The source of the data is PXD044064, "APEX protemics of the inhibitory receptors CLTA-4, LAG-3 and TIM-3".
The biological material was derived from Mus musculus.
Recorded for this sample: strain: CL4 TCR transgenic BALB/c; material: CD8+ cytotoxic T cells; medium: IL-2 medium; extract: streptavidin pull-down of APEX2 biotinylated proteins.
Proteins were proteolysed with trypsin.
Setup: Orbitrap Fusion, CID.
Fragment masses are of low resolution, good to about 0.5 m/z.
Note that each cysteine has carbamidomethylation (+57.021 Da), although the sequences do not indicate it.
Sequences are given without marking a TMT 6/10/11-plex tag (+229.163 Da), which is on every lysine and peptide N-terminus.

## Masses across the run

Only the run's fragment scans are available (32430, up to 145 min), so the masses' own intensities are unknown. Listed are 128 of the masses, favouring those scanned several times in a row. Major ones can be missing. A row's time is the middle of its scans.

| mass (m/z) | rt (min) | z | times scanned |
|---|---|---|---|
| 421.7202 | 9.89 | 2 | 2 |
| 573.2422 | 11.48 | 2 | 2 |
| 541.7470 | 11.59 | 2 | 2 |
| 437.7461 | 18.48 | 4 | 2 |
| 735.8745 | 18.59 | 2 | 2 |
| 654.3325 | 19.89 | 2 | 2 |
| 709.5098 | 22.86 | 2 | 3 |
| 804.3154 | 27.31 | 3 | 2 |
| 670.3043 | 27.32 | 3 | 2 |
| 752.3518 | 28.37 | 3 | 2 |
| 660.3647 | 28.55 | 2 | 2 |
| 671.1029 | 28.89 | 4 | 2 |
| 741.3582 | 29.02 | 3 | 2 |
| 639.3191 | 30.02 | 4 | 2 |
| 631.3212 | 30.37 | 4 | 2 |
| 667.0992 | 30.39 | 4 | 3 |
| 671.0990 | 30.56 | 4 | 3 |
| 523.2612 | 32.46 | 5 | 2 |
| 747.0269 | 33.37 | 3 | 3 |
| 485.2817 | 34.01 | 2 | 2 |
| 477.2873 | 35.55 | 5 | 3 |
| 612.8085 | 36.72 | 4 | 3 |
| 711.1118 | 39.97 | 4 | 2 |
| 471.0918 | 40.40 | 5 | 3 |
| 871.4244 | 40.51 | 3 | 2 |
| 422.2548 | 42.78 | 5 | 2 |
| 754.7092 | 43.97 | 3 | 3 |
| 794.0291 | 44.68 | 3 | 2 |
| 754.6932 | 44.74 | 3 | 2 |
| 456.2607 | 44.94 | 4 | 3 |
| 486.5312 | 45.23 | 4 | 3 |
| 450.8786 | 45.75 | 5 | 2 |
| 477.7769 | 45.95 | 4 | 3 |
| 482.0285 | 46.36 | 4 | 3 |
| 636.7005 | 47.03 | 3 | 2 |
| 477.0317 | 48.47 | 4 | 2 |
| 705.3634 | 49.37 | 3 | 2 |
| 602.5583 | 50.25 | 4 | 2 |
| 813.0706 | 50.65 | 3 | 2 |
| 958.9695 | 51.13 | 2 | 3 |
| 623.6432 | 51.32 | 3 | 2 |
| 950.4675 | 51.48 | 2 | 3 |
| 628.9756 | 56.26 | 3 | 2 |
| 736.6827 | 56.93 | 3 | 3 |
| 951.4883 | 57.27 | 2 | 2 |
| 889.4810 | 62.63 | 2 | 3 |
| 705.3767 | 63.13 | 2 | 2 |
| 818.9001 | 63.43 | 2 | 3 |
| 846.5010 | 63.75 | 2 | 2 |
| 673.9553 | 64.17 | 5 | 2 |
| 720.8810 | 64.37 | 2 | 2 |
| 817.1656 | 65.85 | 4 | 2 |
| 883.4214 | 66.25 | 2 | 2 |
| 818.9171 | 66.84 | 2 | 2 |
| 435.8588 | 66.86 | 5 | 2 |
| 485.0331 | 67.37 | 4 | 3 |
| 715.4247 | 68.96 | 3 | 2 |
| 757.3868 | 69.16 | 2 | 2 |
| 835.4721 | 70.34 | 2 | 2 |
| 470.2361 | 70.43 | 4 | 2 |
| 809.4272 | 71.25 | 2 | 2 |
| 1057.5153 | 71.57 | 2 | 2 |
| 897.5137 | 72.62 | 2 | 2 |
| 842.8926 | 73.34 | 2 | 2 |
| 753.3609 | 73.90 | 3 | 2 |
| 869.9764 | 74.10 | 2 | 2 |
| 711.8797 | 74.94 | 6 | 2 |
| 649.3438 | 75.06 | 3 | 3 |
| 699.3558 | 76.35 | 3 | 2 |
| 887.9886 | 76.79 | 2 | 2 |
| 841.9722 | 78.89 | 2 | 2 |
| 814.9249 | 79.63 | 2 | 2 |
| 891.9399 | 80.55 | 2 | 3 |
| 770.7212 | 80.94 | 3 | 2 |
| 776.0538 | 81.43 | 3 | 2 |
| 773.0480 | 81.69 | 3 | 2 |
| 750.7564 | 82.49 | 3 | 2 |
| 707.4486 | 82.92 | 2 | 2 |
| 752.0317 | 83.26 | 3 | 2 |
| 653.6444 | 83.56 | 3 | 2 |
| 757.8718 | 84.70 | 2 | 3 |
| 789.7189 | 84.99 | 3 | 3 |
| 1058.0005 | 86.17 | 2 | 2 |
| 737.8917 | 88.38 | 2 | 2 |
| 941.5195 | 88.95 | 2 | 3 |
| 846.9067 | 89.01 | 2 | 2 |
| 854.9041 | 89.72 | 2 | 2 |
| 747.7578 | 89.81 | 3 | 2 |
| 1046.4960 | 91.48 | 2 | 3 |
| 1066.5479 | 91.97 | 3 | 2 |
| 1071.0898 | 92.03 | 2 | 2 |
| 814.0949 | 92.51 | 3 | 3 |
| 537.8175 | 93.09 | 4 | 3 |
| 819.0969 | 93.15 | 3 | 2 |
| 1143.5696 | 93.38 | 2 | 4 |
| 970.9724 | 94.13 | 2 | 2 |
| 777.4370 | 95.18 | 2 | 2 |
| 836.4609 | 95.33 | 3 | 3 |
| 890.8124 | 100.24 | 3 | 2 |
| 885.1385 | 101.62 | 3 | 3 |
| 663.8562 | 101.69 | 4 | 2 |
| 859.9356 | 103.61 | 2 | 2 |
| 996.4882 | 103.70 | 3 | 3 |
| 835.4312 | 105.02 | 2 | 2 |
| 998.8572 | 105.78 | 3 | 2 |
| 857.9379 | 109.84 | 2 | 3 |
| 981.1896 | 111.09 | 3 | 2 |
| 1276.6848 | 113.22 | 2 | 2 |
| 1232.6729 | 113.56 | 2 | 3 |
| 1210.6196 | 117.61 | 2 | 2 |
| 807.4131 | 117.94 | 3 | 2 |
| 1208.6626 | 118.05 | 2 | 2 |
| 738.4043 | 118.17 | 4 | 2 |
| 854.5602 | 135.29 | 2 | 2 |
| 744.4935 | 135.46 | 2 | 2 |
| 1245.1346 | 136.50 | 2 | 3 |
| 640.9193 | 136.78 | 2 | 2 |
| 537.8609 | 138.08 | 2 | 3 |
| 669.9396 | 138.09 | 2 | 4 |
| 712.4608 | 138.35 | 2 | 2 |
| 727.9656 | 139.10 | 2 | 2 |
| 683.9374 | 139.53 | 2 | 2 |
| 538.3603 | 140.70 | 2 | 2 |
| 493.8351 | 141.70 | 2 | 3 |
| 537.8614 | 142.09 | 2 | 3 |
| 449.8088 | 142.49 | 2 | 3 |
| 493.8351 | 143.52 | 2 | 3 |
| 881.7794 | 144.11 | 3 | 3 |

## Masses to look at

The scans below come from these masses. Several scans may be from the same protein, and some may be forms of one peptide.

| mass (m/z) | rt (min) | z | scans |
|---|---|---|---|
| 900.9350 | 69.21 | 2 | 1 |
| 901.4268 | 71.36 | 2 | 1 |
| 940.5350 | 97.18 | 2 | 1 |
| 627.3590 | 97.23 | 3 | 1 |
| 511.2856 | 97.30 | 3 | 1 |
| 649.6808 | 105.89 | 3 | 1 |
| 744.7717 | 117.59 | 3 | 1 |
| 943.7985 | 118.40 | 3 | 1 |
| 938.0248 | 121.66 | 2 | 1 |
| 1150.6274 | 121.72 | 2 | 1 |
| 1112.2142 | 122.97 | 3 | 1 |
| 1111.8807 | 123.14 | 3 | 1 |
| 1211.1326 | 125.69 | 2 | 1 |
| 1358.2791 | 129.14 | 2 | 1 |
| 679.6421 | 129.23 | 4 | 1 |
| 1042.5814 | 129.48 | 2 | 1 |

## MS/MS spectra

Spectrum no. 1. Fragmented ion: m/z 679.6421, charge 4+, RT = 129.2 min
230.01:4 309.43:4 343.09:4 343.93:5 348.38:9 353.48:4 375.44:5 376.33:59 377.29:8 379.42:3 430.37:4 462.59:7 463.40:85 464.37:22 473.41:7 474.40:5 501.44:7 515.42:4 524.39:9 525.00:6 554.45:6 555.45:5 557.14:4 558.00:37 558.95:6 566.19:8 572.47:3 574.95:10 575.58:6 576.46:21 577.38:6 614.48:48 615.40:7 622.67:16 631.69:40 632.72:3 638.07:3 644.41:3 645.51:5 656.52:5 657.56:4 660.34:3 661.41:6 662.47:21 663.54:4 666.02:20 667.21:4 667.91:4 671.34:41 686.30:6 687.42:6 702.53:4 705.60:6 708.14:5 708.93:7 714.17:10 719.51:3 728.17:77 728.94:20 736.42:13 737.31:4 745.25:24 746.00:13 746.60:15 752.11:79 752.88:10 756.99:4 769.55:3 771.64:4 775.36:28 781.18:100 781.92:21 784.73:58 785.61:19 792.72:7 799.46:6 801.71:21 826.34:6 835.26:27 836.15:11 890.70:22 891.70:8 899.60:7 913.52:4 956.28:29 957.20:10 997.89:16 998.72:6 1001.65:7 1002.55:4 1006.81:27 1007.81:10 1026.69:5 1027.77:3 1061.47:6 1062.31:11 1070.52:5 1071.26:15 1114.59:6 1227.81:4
Assignment: DPTLTDELLNILTELTQLSK (confidence 0.99)
From: Acetyl-CoA carboxylase 1 (Acaca, Q5SWU9)
Annotation: 376.33 [y1]; 377.29 [y1 isotope]; 463.40 [y2]; 464.37 [y2 isotope]; 524.39 [y7++]; 558.00 [b8++]; 574.95 [y8++]; 576.46 [y3]; 577.38 [y3 isotope]; 614.48 [b9++]; 631.69 [y9++]; 656.52 [b4]; 662.47 [b10-H2O++]; 671.34 [b10++]; 728.17 [b11++]; 745.25 [y11++]; 784.73 [b12++]; 801.71 [y12++]; 835.26 [b13++]; 890.70 [b14-H2O++]; 956.28 [b15++]; 997.89 [b16-H2O++]; 1001.65 [b7]; 1002.55 [b7 isotope]; 1006.81 [b16++]; 1114.59 [b8]; 1227.81 [b9]

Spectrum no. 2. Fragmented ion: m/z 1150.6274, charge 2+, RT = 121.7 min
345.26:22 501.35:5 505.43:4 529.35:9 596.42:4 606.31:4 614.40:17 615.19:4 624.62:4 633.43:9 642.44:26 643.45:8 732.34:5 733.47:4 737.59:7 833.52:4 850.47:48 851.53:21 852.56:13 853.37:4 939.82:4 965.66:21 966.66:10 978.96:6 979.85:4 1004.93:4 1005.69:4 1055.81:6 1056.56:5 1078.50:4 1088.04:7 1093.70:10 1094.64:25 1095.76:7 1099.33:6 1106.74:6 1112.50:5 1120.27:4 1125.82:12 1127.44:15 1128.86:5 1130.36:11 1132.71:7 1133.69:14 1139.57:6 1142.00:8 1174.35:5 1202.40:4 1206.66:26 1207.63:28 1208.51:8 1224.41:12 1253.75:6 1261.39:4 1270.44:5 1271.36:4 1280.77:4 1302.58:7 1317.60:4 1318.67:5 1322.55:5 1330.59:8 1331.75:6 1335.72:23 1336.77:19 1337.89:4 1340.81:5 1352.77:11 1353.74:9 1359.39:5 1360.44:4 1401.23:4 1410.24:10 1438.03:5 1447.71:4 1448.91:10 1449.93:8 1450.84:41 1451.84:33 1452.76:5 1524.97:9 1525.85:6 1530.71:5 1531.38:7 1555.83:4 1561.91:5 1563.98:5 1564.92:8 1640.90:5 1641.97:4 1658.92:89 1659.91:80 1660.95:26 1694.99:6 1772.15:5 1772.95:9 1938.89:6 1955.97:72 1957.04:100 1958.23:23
Assignment: DPSLPLLELQDIMTSVSGR (confidence 0.99)
From: Acetyl-CoA carboxylase 1 (Acaca, Q5SWU9)
Annotation: 345.26 [b1]; 501.35 [a3]; 505.43 [y5]; 529.35 [b3]; 606.31 [y6]; 614.40 [a4]; 642.44 [b4]; 643.45 [b4 isotope]; 833.52 [y8-NH3]; 850.47 [y8]; 851.53 [y8 isotope]; 852.56 [b6]; 853.37 [b6 isotope]; 965.66 [b7]; 966.66 [b7 isotope]; 1093.70 [y10]; 1094.64 [b8]; 1095.76 [b8 isotope]; 1206.66 [y11]; 1207.63 [b9]; 1208.51 [b9 isotope]; 1317.60 [y12-H2O]; 1335.72 [y12]; 1336.77 [y12 isotope]; 1448.91 [y13]; 1449.93 [y13 isotope]; 1450.84 [b11]; 1451.84 [b11 isotope]; 1561.91 [y14]; 1563.98 [b12]; 1640.90 [y15-H2O]; 1658.92 [y15]; 1659.91 [y15 isotope]; 1694.99 [b13]; 1772.15 [y16]; 1955.97 [y18]; 1957.04 [y18 isotope]

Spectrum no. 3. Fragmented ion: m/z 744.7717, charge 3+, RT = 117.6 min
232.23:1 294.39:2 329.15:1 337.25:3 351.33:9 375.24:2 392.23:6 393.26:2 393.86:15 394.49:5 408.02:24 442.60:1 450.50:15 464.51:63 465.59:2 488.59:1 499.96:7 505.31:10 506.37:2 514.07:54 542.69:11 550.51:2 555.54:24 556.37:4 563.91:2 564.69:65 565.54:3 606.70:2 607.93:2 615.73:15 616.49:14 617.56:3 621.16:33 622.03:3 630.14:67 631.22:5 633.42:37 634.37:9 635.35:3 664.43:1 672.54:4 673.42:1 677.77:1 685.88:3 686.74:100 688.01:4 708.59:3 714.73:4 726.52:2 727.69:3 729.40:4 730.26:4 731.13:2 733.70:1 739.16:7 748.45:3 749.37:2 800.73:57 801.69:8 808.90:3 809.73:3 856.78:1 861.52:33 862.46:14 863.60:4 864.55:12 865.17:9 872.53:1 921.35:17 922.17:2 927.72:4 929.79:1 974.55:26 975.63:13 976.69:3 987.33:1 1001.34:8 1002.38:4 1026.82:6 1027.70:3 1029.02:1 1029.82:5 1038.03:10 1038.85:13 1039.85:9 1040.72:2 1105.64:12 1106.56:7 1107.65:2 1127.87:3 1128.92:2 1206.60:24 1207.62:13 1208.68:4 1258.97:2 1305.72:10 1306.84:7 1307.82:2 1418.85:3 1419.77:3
Assignment: KNLLVTMLIDQLCGR (confidence 0.99)
From: Acetyl-CoA carboxylase 1 (Acaca, Q5SWU9)
Annotation: 294.39 [b1++]; 351.33 [b2++]; 392.23 [y3]; 393.26 [y3 isotope]; 408.02 [b3++]; 464.51 [b4++]; 505.31 [y4]; 506.37 [y4 isotope]; 514.07 [b5++]; 564.69 [b6++]; 621.16 [b7-H2O++]; 630.14 [b7++]; 633.42 [y5]; 634.37 [y5 isotope]; 686.74 [b8++]; 748.45 [y6]; 749.37 [y6 isotope]; 800.73 [b10++]; 861.52 [y7]; 862.46 [y7 isotope]; 864.55 [b11++]; 921.35 [b12++]; 927.72 [b4]; 974.55 [y8]; 975.63 [y8 isotope]; 1001.34 [b13++]; 1026.82 [b5]; 1027.70 [b5 isotope]; 1029.82 [b14++]; 1105.64 [y9]; 1106.56 [y9 isotope]; 1127.87 [b6]; 1128.92 [b6 isotope]; 1206.60 [y10]; 1207.62 [y10 isotope]; 1305.72 [y11]; 1306.84 [y11 isotope]; 1418.85 [y12]; 1419.77 [y12 isotope]

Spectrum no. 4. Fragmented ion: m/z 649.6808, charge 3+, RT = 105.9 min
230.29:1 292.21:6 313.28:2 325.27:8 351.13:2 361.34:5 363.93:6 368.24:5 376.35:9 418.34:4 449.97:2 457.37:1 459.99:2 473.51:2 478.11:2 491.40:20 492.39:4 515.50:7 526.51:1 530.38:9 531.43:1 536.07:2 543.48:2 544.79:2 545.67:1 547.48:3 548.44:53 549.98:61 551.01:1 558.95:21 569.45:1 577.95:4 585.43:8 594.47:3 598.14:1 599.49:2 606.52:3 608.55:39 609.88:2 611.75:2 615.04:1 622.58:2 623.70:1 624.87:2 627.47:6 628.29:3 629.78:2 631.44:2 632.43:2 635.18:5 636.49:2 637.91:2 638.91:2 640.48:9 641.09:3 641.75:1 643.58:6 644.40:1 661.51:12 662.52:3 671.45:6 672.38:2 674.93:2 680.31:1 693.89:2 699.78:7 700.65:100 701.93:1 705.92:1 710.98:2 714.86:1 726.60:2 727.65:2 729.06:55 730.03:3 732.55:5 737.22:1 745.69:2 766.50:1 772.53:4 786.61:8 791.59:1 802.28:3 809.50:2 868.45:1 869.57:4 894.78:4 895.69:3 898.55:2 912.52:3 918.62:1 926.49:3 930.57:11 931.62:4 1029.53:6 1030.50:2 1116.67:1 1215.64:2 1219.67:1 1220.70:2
Assignment: MGPPSQAMWALGDK (confidence 0.99)
From: Acetyl-CoA carboxylase 1 (Acaca, Q5SWU9)
Annotation: 361.34 [b1]; 376.35 [y1]; 418.34 [b2]; 491.40 [y2]; 492.39 [y2 isotope]; 530.38 [y3-H2O]; 531.43 [y3-H2O isotope]; 548.44 [y3]; 594.47 [b4-H2O]; 608.55 [b9++]; 661.51 [y4]; 662.52 [y4 isotope]; 671.45 [a5]; 700.65 [b11++]; 729.06 [b12++]; 732.55 [y5]; 786.61 [b13++]; 1029.53 [b8]; 1030.50 [b8 isotope]

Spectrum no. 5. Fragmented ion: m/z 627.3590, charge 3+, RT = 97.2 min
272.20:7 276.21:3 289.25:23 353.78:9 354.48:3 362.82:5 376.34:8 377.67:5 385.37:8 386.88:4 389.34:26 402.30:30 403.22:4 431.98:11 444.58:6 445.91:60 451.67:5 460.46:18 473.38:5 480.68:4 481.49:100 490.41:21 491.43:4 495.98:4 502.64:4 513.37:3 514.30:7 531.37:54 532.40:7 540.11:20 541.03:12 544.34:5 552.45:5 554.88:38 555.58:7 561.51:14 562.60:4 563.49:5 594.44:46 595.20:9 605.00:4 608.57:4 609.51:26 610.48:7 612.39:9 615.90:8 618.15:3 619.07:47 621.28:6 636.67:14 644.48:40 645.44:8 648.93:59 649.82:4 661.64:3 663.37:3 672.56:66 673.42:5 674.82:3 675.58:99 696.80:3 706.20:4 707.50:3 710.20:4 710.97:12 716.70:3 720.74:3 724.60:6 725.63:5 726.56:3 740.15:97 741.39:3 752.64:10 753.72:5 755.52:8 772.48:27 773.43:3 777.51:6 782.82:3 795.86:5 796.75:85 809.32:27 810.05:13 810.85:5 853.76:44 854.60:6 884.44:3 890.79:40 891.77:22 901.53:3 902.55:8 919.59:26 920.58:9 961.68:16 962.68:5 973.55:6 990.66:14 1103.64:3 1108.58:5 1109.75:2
Assignment: HLEPALAFQLELNR (confidence 0.99)
From: Acetyl-CoA carboxylase 1 (Acaca, Q5SWU9)
Annotation: 272.20 [y2-NH3]; 289.25 [y2]; 353.78 [b4++]; 389.34 [b5++]; 402.30 [y3]; 403.22 [y3 isotope]; 445.91 [b6++]; 460.46 [y7++]; 481.49 [b7++]; 495.98 [y8++]; 513.37 [y4-H2O]; 514.30 [y4-NH3]; 531.37 [y4]; 532.40 [y4 isotope]; 552.45 [y9++]; 554.88 [b8++]; 609.51 [b3]; 610.48 [b3 isotope]; 619.07 [b9++]; 636.67 [y11++]; 644.48 [y5]; 645.44 [y5 isotope]; 675.58 [b10++]; 740.15 [b11++]; 755.52 [y6-NH3]; 772.48 [y6]; 773.43 [y6 isotope]; 777.51 [b5]; 796.75 [b12++]; 853.76 [b13++]; 902.55 [y7-NH3]; 919.59 [y7]; 920.58 [y7 isotope]; 961.68 [b7]; 962.68 [b7 isotope]; 990.66 [y8]; 1103.64 [y9]

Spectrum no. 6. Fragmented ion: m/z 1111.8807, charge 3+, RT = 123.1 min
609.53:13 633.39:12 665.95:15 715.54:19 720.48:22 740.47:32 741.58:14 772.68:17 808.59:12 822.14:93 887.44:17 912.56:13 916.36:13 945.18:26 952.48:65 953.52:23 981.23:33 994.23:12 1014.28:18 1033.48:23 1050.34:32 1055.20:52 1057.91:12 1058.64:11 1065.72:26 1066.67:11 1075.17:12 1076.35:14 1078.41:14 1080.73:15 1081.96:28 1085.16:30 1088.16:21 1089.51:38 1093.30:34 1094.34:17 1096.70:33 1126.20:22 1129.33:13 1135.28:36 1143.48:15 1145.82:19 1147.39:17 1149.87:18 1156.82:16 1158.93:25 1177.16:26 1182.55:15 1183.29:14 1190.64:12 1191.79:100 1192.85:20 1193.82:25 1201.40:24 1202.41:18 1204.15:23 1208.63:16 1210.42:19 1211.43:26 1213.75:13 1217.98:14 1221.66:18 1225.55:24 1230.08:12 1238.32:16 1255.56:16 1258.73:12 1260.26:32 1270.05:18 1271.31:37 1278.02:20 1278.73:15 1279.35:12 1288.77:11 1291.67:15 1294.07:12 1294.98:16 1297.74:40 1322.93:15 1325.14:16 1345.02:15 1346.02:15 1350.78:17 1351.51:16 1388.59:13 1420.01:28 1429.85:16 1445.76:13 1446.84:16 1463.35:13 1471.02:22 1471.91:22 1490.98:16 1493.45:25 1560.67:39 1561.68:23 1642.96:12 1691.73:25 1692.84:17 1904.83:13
Assignment: VFHYVLDNLVNVMN[Deamidated]GYCLPDPFFSSR (confidence 0.98)
From: Acetyl-CoA carboxylase 1 (Acaca, Q5SWU9)
Annotation: 609.53 [b8++]; 665.95 [b9++]; 715.54 [b10++]; 740.47 [y6]; 741.58 [y6 isotope]; 822.14 [b12++]; 945.18 [b14++]; 952.48 [y8]; 953.52 [y8 isotope]; 1055.20 [b16++]; 1126.20 [b17-H2O++]; 1135.28 [b17++]; 1191.79 [b18++]; 1225.55 [y10]; 1230.08 [y21++]; 1288.77 [b20-H2O++]; 1297.74 [b20++]; 1388.59 [y11]; 1420.01 [b22++]; 1429.85 [b10 or y24++]; 1445.76 [y12]; 1493.45 [b23++]; 1560.67 [y13]; 1561.68 [y13 isotope]; 1642.96 [b12]; 1691.73 [y14]; 1692.84 [y14 isotope]; 1904.83 [y16]

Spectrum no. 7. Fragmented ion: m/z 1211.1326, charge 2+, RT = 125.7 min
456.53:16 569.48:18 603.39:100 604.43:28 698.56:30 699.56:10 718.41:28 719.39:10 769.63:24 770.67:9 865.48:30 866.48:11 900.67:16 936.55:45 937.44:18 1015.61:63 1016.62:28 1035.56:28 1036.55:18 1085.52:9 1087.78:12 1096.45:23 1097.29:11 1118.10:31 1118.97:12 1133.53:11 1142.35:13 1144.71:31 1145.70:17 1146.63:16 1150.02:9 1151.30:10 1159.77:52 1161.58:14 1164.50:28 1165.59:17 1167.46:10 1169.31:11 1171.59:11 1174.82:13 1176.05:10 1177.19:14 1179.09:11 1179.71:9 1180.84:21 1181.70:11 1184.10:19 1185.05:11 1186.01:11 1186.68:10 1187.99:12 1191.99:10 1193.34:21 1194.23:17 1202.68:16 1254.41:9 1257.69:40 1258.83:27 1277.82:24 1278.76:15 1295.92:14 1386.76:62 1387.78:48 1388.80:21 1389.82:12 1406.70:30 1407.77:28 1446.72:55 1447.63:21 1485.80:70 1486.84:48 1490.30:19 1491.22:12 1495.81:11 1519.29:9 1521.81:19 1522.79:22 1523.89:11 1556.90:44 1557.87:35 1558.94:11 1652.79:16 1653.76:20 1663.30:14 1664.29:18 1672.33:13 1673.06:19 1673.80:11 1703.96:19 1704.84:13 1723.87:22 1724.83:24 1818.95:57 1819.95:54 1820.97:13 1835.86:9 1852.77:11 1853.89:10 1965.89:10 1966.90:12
Assignment: LLLEAMDELEVAFN[Deamidated]NTNVR (confidence 0.95)
From: Acetyl-CoA carboxylase 1 (Acaca, Q5SWU9)
Annotation: 569.48 [b3]; 603.39 [y5]; 604.43 [y5 isotope]; 698.56 [b4]; 699.56 [b4 isotope]; 718.41 [y6]; 719.39 [y6 isotope]; 769.63 [b5]; 770.67 [b5 isotope]; 865.48 [y7]; 866.48 [y7 isotope]; 900.67 [b6]; 936.55 [y8]; 937.44 [y8 isotope]; 1015.61 [b7]; 1016.62 [b7 isotope]; 1035.56 [y9]; 1036.55 [y9 isotope]; 1144.71 [b8]; 1145.70 [b8 isotope]; 1164.50 [y10]; 1165.59 [y10 isotope]; 1257.69 [b9]; 1258.83 [b9 isotope]; 1277.82 [y11]; 1278.76 [y11 isotope]; 1386.76 [b10]; 1387.78 [b10 isotope]; 1406.70 [y12]; 1407.77 [y12 isotope]; 1485.80 [b11]; 1486.84 [b11 isotope]; 1521.81 [y13]; 1522.79 [y13 isotope]; 1556.90 [b12]; 1557.87 [b12 isotope]; 1652.79 [y14]; 1703.96 [b13]; 1704.84 [b13 isotope]; 1723.87 [y15]; 1724.83 [y15 isotope]; 1818.95 [b14]; 1819.95 [b14 isotope]; 1835.86 [y16-NH3]; 1852.77 [y16]; 1853.89 [y16 isotope]; 1965.89 [y17]; 1966.90 [y17 isotope]

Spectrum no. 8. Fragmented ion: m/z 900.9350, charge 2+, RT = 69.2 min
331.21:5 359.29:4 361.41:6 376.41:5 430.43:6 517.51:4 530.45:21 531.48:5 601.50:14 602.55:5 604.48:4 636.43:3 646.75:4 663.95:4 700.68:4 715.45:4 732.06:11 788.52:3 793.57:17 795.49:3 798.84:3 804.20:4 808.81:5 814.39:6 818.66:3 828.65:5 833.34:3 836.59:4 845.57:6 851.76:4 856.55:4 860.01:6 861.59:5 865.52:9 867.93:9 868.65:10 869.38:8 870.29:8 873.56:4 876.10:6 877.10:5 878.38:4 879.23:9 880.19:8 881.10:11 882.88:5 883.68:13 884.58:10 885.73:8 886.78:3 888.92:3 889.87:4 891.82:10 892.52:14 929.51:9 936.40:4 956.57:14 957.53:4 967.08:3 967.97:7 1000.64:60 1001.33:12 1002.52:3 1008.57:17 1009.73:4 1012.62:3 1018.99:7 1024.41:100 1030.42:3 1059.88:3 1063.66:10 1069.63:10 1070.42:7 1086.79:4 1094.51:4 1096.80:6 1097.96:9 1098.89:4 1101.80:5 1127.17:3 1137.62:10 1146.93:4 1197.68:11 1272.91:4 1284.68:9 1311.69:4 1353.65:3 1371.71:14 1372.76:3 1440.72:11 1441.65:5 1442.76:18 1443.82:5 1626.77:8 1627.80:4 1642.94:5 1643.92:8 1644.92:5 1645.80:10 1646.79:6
Assignment: EASFEYLQNEGER (confidence 0.99)
From: Acetyl-CoA carboxylase 1 (Acaca, Q5SWU9) (or a close relative)
Annotation: 331.21 [a1]; 359.29 [b1]; 361.41 [y3]; 430.43 [b2]; 517.51 [b3]; 604.48 [y5]; 636.43 [a4]; 715.45 [y6-NH3]; 793.57 [b5]; 845.57 [y7]; 891.82 [precursor-H2O++]; 956.57 [b6]; 957.53 [b6 isotope]; 1008.57 [y8]; 1009.73 [y8 isotope]; 1069.63 [b7]; 1137.62 [y9]; 1197.68 [b8]; 1284.68 [y10]; 1311.69 [b9]; 1353.65 [y11-H2O]; 1371.71 [y11]; 1372.76 [y11 isotope]; 1440.72 [b10]; 1441.65 [b10 isotope]; 1442.76 [y12]; 1443.82 [y12 isotope]; 1626.77 [b12]; 1627.80 [b12 isotope]

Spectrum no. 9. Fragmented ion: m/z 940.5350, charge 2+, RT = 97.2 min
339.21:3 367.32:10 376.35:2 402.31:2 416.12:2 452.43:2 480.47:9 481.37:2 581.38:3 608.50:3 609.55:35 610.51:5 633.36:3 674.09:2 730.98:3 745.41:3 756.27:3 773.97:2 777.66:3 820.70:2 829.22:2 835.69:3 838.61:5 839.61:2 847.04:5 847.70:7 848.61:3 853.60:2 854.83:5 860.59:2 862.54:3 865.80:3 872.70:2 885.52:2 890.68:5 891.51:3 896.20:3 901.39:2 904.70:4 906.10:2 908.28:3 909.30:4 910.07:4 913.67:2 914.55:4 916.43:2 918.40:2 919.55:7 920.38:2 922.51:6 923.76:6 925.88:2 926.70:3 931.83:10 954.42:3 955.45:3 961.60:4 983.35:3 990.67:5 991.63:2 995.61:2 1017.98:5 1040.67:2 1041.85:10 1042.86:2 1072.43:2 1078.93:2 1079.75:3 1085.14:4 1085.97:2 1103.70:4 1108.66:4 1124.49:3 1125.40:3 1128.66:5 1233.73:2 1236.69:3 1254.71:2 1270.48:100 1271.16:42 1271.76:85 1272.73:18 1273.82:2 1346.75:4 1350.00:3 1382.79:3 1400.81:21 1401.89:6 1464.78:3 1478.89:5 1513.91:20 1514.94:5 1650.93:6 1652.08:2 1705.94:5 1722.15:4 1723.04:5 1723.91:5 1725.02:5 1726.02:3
Same neutral mass as scan 5, in a different charge state and at about the same time. The peaks in common include that scan's b3, b5, b7, y3, y7, y8 and y9.
Assignment: HLEPALAFQLELNR (confidence 0.99)
From: Acetyl-CoA carboxylase 1 (Acaca, Q5SWU9)
Annotation: 339.21 [a1]; 367.32 [b1]; 402.31 [y3]; 452.43 [a2]; 480.47 [b2]; 481.37 [b2 isotope]; 581.38 [a3]; 609.55 [b3]; 610.51 [b3 isotope]; 777.66 [b5]; 862.54 [a6]; 872.70 [b6-H2O]; 890.68 [b6]; 891.51 [b6 isotope]; 919.55 [y7]; 920.38 [y7 isotope]; 931.83 [precursor-H2O++]; 961.60 [b7]; 990.67 [y8]; 991.63 [y8 isotope]; 1103.70 [y9]; 1108.66 [b8]; 1236.69 [b9]; 1254.71 [y11-NH3]; 1271.76 [y11]; 1272.73 [y11 isotope]; 1382.79 [y12-H2O]; 1400.81 [y12]; 1401.89 [y12 isotope]; 1478.89 [b11]; 1513.91 [y13]; 1514.94 [y13 isotope]; 1705.94 [b13]

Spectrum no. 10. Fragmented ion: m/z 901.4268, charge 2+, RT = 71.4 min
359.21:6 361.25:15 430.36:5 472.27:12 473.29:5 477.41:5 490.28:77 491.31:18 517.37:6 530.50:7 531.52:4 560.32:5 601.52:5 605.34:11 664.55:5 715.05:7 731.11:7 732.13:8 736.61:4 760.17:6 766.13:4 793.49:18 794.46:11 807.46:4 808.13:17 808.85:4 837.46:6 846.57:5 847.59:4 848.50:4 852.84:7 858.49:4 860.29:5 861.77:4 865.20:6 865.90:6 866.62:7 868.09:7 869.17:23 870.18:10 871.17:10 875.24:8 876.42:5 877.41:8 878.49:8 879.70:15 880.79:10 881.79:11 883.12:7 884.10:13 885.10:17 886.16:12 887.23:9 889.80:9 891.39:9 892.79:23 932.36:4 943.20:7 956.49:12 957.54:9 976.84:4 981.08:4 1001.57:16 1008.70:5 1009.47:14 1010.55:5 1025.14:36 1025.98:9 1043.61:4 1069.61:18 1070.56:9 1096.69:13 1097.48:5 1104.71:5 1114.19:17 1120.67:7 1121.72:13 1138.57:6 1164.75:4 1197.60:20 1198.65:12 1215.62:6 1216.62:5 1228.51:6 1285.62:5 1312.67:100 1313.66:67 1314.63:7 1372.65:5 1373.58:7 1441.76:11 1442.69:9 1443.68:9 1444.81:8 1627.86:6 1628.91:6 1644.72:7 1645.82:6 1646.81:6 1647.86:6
Relative to scan 8, this peptide measures about 0.98 Da heavier. Shared peaks include scan 8's b1, b2, b3, b5, b6, b7, b8 and y3.
Assignment: EASFEYLQN[Deamidated]EGER (confidence 0.99)
From: Acetyl-CoA carboxylase 1 (Acaca, Q5SWU9) (or a close relative)
Annotation: 359.21 [b1]; 361.25 [y3]; 430.36 [b2]; 472.27 [y4-H2O]; 490.28 [y4]; 491.31 [y4 isotope]; 517.37 [b3]; 605.34 [y5]; 793.49 [b5]; 794.46 [b5 isotope]; 846.57 [y7]; 892.79 [precursor-H2O++]; 956.49 [b6]; 957.54 [b6 isotope]; 1009.47 [y8]; 1010.55 [y8 isotope]; 1069.61 [b7]; 1070.56 [b7 isotope]; 1138.57 [y9]; 1197.60 [b8]; 1198.65 [b8 isotope]; 1285.62 [y10]; 1312.67 [b9]; 1313.66 [b9 isotope]; 1372.65 [y11]; 1441.76 [b10]; 1442.69 [b10 isotope]; 1443.68 [y12]; 1444.81 [y12 isotope]; 1627.86 [b12]; 1628.91 [b12 isotope]

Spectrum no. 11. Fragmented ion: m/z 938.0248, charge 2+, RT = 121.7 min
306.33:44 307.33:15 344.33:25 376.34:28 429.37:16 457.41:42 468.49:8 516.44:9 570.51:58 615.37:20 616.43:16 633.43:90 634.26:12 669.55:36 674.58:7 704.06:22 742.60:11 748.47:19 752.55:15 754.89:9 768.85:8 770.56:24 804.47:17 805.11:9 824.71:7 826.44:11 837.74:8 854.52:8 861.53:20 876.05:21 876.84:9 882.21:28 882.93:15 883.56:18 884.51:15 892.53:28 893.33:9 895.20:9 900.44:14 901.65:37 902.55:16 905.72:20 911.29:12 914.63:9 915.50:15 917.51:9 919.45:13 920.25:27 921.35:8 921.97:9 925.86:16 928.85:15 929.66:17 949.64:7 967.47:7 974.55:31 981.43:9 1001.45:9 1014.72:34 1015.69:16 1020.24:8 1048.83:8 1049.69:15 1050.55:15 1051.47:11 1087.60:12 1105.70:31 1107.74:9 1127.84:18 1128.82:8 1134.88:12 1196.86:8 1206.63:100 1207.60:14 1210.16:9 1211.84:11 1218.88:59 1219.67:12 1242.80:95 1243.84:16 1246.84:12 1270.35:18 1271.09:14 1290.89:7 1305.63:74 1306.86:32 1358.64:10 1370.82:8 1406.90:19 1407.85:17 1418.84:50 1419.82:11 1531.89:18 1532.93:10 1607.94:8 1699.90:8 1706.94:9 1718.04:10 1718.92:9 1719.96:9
Compared with scan 3, this peptide measures about 357.26 Da lighter. Recurring here: scan 3's y5, y6, y7, y8, y9, y10, y11 and y12. Shifted by that mass: scan 3's b4 to 570.51 (b3 here), b5 to 669.55 (b4 here), b6 to 770.56 (b5 here).
Assignment: NLLVTMLIDQLCGR (confidence 0.99)
From: Acetyl-CoA carboxylase 1 (Acaca, Q5SWU9)
Annotation: 344.33 [b1]; 429.37 [a2]; 457.41 [b2]; 570.51 [b3]; 615.37 [y5-H2O]; 633.43 [y5]; 634.26 [y5 isotope]; 669.55 [b4]; 742.60 [a5]; 748.47 [y6]; 752.55 [b5-H2O]; 770.56 [b5]; 861.53 [y7]; 883.56 [b6-H2O]; 901.65 [b6]; 902.55 [b6 isotope]; 974.55 [y8]; 1014.72 [b7]; 1015.69 [b7 isotope]; 1087.60 [y9-H2O]; 1105.70 [y9]; 1127.84 [b8]; 1128.82 [b8 isotope]; 1206.63 [y10]; 1207.60 [y10 isotope]; 1242.80 [b9]; 1243.84 [b9 isotope]; 1305.63 [y11]; 1370.82 [b10]; 1418.84 [y12]; 1419.82 [y12 isotope]; 1531.89 [y13]; 1532.93 [y13 isotope]

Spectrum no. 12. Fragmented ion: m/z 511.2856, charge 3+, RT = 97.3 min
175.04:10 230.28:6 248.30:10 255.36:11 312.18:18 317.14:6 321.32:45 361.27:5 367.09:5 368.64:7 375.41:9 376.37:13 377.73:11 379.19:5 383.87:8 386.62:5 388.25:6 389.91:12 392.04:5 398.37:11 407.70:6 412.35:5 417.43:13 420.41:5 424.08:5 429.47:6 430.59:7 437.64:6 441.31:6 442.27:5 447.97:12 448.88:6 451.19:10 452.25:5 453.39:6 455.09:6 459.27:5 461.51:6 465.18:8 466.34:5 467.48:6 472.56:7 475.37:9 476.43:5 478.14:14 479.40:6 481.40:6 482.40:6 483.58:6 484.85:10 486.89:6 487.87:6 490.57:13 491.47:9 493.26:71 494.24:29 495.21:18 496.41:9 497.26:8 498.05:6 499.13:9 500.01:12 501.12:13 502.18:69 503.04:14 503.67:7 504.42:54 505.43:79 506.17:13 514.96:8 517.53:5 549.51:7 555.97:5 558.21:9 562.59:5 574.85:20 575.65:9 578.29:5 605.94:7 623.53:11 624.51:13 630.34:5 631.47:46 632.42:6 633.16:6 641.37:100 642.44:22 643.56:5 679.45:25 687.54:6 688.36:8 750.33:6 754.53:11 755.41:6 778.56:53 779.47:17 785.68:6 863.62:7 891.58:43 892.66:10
Assignment: SISNFLHSLER (confidence 0.99)
From: Acetyl-CoA carboxylase 1 (Acaca, Q5SWU9)
Annotation: 321.32 [y5++]; 377.73 [y6++]; 389.91 [b5++]; 412.35 [b2-H2O]; 417.43 [y3]; 504.42 [y4]; 505.43 [precursor-H2O+++]; 631.47 [b4]; 632.42 [b4 isotope]; 641.37 [y5]; 642.44 [y5 isotope]; 679.45 [b10++]; 754.53 [y6]; 755.41 [y6 isotope]; 778.56 [b5]; 779.47 [b5 isotope]; 891.58 [b6]; 892.66 [b6 isotope]

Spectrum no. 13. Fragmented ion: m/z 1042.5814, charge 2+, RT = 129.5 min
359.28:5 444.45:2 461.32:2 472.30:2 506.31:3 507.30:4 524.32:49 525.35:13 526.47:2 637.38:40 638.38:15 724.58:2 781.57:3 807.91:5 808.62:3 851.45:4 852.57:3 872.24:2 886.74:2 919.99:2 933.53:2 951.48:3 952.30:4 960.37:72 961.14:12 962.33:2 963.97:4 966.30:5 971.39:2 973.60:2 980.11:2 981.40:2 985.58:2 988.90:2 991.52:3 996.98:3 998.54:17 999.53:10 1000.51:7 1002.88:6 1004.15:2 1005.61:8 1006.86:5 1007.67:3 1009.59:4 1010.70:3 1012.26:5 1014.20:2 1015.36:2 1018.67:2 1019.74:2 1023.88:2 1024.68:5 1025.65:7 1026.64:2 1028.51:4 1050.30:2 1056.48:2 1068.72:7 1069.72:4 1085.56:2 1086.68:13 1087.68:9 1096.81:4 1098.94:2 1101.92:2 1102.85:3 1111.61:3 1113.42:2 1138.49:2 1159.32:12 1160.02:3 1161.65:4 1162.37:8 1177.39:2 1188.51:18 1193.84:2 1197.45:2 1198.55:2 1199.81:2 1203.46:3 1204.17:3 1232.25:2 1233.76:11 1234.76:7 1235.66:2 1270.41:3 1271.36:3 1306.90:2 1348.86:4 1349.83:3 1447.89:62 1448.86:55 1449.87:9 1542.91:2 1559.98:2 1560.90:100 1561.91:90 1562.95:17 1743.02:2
Assignment: LILSETSIFDVLPNFF (confidence 0.90)
From: Acetyl-CoA carboxylase 1 (Acaca, Q5SWU9)
Annotation: 506.31 [y4-H2O]; 507.30 [y4-NH3]; 524.32 [y4]; 525.35 [y4 isotope]; 637.38 [y5]; 851.45 [y7]; 852.57 [y7 isotope]; 998.54 [y8]; 999.53 [y8 isotope]; 1068.72 [b8-H2O]; 1069.72 [b8-H2O isotope]; 1086.68 [b8]; 1087.68 [b8 isotope]; 1111.61 [y9]; 1233.76 [b9]; 1234.76 [b9 isotope]; 1348.86 [b10]; 1349.83 [b10 isotope]; 1447.89 [b11]; 1448.86 [b11 isotope]; 1542.91 [b12-H2O]; 1560.90 [b12]; 1561.91 [b12 isotope]

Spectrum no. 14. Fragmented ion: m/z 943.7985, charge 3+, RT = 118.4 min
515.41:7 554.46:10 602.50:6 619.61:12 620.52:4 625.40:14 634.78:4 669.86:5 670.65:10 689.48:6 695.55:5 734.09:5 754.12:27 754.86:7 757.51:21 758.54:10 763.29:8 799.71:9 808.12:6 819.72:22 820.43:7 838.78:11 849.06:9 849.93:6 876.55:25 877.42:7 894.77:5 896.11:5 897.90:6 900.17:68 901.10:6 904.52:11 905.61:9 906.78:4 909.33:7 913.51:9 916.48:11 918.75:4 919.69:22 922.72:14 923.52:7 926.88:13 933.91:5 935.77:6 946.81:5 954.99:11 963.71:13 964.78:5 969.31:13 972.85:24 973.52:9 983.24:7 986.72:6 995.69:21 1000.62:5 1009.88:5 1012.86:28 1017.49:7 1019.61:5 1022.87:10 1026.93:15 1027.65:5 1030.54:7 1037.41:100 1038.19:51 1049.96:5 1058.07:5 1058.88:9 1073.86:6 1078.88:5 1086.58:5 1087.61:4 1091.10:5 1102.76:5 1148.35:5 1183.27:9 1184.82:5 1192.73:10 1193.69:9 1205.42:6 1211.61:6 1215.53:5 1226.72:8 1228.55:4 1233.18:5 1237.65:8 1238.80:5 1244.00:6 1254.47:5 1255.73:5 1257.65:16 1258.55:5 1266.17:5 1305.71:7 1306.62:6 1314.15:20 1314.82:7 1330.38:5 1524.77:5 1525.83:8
Assignment: EMAQYASNITSVLCQFPSQQIAN (confidence 0.70)
From: Acetyl-CoA carboxylase 1 (Acaca, Q5SWU9), if the peptide is right
Annotation: 619.61 [b9++]; 689.48 [b4]; 754.12 [b12-H2O++]; 757.51 [y7]; 758.54 [y7 isotope]; 819.72 [b13++]; 904.52 [y8]; 963.71 [b15++]; 1037.41 [b16++]; 1192.73 [y10]; 1193.69 [y10 isotope]; 1237.65 [b9]; 1238.80 [b9 isotope]; 1305.71 [y11]; 1306.62 [y11 isotope]; 1524.77 [b12]

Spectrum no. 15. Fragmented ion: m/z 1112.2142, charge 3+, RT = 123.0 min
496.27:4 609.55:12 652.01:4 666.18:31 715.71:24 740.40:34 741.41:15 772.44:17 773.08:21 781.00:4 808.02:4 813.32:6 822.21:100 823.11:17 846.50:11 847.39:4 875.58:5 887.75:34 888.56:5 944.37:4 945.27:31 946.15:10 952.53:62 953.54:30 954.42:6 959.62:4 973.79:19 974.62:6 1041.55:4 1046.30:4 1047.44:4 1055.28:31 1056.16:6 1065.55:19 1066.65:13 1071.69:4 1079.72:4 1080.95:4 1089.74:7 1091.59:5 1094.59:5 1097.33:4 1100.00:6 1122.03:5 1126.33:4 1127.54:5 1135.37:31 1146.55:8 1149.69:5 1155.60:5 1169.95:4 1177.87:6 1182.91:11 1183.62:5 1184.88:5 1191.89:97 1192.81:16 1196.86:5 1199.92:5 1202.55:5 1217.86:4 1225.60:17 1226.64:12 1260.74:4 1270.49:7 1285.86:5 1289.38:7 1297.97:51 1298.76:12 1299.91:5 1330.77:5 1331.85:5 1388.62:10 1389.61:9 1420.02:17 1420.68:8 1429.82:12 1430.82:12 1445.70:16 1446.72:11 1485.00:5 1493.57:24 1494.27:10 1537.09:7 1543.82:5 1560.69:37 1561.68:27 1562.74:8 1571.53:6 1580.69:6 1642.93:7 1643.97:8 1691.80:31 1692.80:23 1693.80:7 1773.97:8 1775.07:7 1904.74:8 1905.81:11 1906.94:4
Assignment: VFHYVLDNLVNVMN[Deamidated]GYCLPDPFFSSR via the M+1 peak (confidence 0.90)
From: Acetyl-CoA carboxylase 1 (Acaca, Q5SWU9)
Annotation: 496.27 [y4]; 609.55 [b8++]; 666.18 [b9++]; 715.71 [b10++]; 740.40 [y6]; 741.41 [y6 isotope]; 772.44 [b11++ or y13-NH3++]; 781.00 [y13++]; 822.21 [b12++]; 846.50 [y14++]; 875.58 [b5]; 887.75 [b13++]; 945.27 [b14++]; 952.53 [y8]; 953.54 [y8 isotope]; 973.79 [b15++]; 1055.28 [b16++]; 1065.55 [y9]; 1066.65 [y9 isotope]; 1135.37 [b17++]; 1182.91 [b18-H2O++]; 1191.89 [b18++]; 1225.60 [y10]; 1226.64 [y10 isotope]; 1297.97 [b20++]; 1330.77 [b9]; 1331.85 [b9 isotope]; 1388.62 [y11]; 1389.61 [y11 isotope]; 1420.02 [b22++]; 1420.68 [y24-H2O++]; 1429.82 [b10 or y24++]; 1445.70 [y12]; 1446.72 [y12 isotope]; 1493.57 [b23++]; 1494.27 [y25-H2O++]; 1543.82 [b11]; 1560.69 [y13]; 1561.68 [y13 isotope]; 1642.93 [b12]; 1643.97 [b12 isotope]; 1691.80 [y14]; 1692.80 [y14 isotope]; 1773.97 [b13]; 1775.07 [b13 isotope]; 1904.74 [y16]; 1905.81 [y16 isotope]

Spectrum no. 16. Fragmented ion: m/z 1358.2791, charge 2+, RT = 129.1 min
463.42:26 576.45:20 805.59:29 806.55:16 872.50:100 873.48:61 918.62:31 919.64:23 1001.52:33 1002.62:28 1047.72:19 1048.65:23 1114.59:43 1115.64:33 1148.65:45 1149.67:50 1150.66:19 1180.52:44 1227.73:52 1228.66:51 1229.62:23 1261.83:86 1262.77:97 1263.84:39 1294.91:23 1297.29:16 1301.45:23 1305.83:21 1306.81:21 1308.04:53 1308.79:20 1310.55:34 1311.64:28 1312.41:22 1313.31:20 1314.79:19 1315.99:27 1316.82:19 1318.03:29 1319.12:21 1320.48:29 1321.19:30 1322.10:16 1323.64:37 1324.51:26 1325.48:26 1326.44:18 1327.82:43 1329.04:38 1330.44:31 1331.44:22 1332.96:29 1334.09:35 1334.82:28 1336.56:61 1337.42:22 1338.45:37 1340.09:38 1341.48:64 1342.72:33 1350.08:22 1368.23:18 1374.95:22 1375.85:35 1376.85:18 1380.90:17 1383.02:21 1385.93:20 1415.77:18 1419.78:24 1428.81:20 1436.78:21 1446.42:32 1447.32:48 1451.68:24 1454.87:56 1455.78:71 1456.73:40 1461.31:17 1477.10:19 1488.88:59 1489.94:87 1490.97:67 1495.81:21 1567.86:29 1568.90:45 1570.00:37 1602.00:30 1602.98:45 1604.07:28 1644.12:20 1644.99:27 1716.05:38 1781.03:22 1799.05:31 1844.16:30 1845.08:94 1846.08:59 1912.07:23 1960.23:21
Same neutral mass as scan 1, in a different charge state and at about the same time. Shared peaks include that scan's b7, b8, b9, y2 and y3.
Assignment: DPTLTDELLNILTELTQLSK (confidence 0.99)
From: Acetyl-CoA carboxylase 1 (Acaca, Q5SWU9)
Annotation: 463.42 [y2]; 576.45 [y3]; 805.59 [y5]; 806.55 [y5 isotope]; 872.50 [b6]; 873.48 [b6 isotope]; 918.62 [y6]; 919.64 [y6 isotope]; 1001.52 [b7]; 1047.72 [y7]; 1114.59 [b8]; 1115.64 [b8 isotope]; 1148.65 [y8]; 1227.73 [b9]; 1228.66 [b9 isotope]; 1261.83 [y9]; 1374.95 [y10]; 1436.78 [b11-H2O]; 1454.87 [b11]; 1488.88 [y11]; 1567.86 [b12]; 1602.00 [y12]; 1781.03 [b14-NH3]; 1844.16 [y14]

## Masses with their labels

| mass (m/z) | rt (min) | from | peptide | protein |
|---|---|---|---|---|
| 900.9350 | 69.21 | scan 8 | EASFEYLQNEGER | Acaca (or a close relative) |
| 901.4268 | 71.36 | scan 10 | EASFEYLQN[Deamidated]EGER | Acaca (or a close relative) |
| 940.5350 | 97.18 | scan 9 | HLEPALAFQLELNR | Acaca |
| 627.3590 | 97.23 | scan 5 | HLEPALAFQLELNR | Acaca |
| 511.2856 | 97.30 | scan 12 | SISNFLHSLER | Acaca |
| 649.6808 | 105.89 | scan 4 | MGPPSQAMWALGDK | Acaca |
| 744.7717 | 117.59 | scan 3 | KNLLVTMLIDQLCGR | Acaca |
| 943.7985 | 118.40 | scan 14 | EMAQYASNITSVLCQFPSQQIAN (uncertain) | Acaca, if the peptide is right |
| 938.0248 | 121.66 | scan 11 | NLLVTMLIDQLCGR | Acaca |
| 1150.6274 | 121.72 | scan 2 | DPSLPLLELQDIMTSVSGR | Acaca |
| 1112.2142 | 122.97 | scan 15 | VFHYVLDNLVNVMN[Deamidated]GYCLPDPFFSSR via the M+1 peak | Acaca |
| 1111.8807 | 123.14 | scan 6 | VFHYVLDNLVNVMN[Deamidated]GYCLPDPFFSSR | Acaca |
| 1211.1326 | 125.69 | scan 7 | LLLEAMDELEVAFN[Deamidated]NTNVR | Acaca |
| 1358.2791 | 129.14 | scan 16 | DPTLTDELLNILTELTQLSK | Acaca |
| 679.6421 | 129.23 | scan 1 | DPTLTDELLNILTELTQLSK | Acaca |
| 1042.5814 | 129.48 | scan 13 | LILSETSIFDVLPNFF | Acaca |

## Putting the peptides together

- Scans 1, 2, 3, 4, 5, 6, 7, 8, 9, 10, 11, 12, 13, 15 and 16: 11 peptides of Acetyl-CoA carboxylase 1 (Acaca, Q5SWU9). These scans cover residues 229-242, 646-656, 851-876, 890-908, 1036-1070, 1122-1137, 1371-1384 and 1435-1466 of its 2345 residues. 1 of the peptides could also come from a close relative. Scan 14 may belong here too.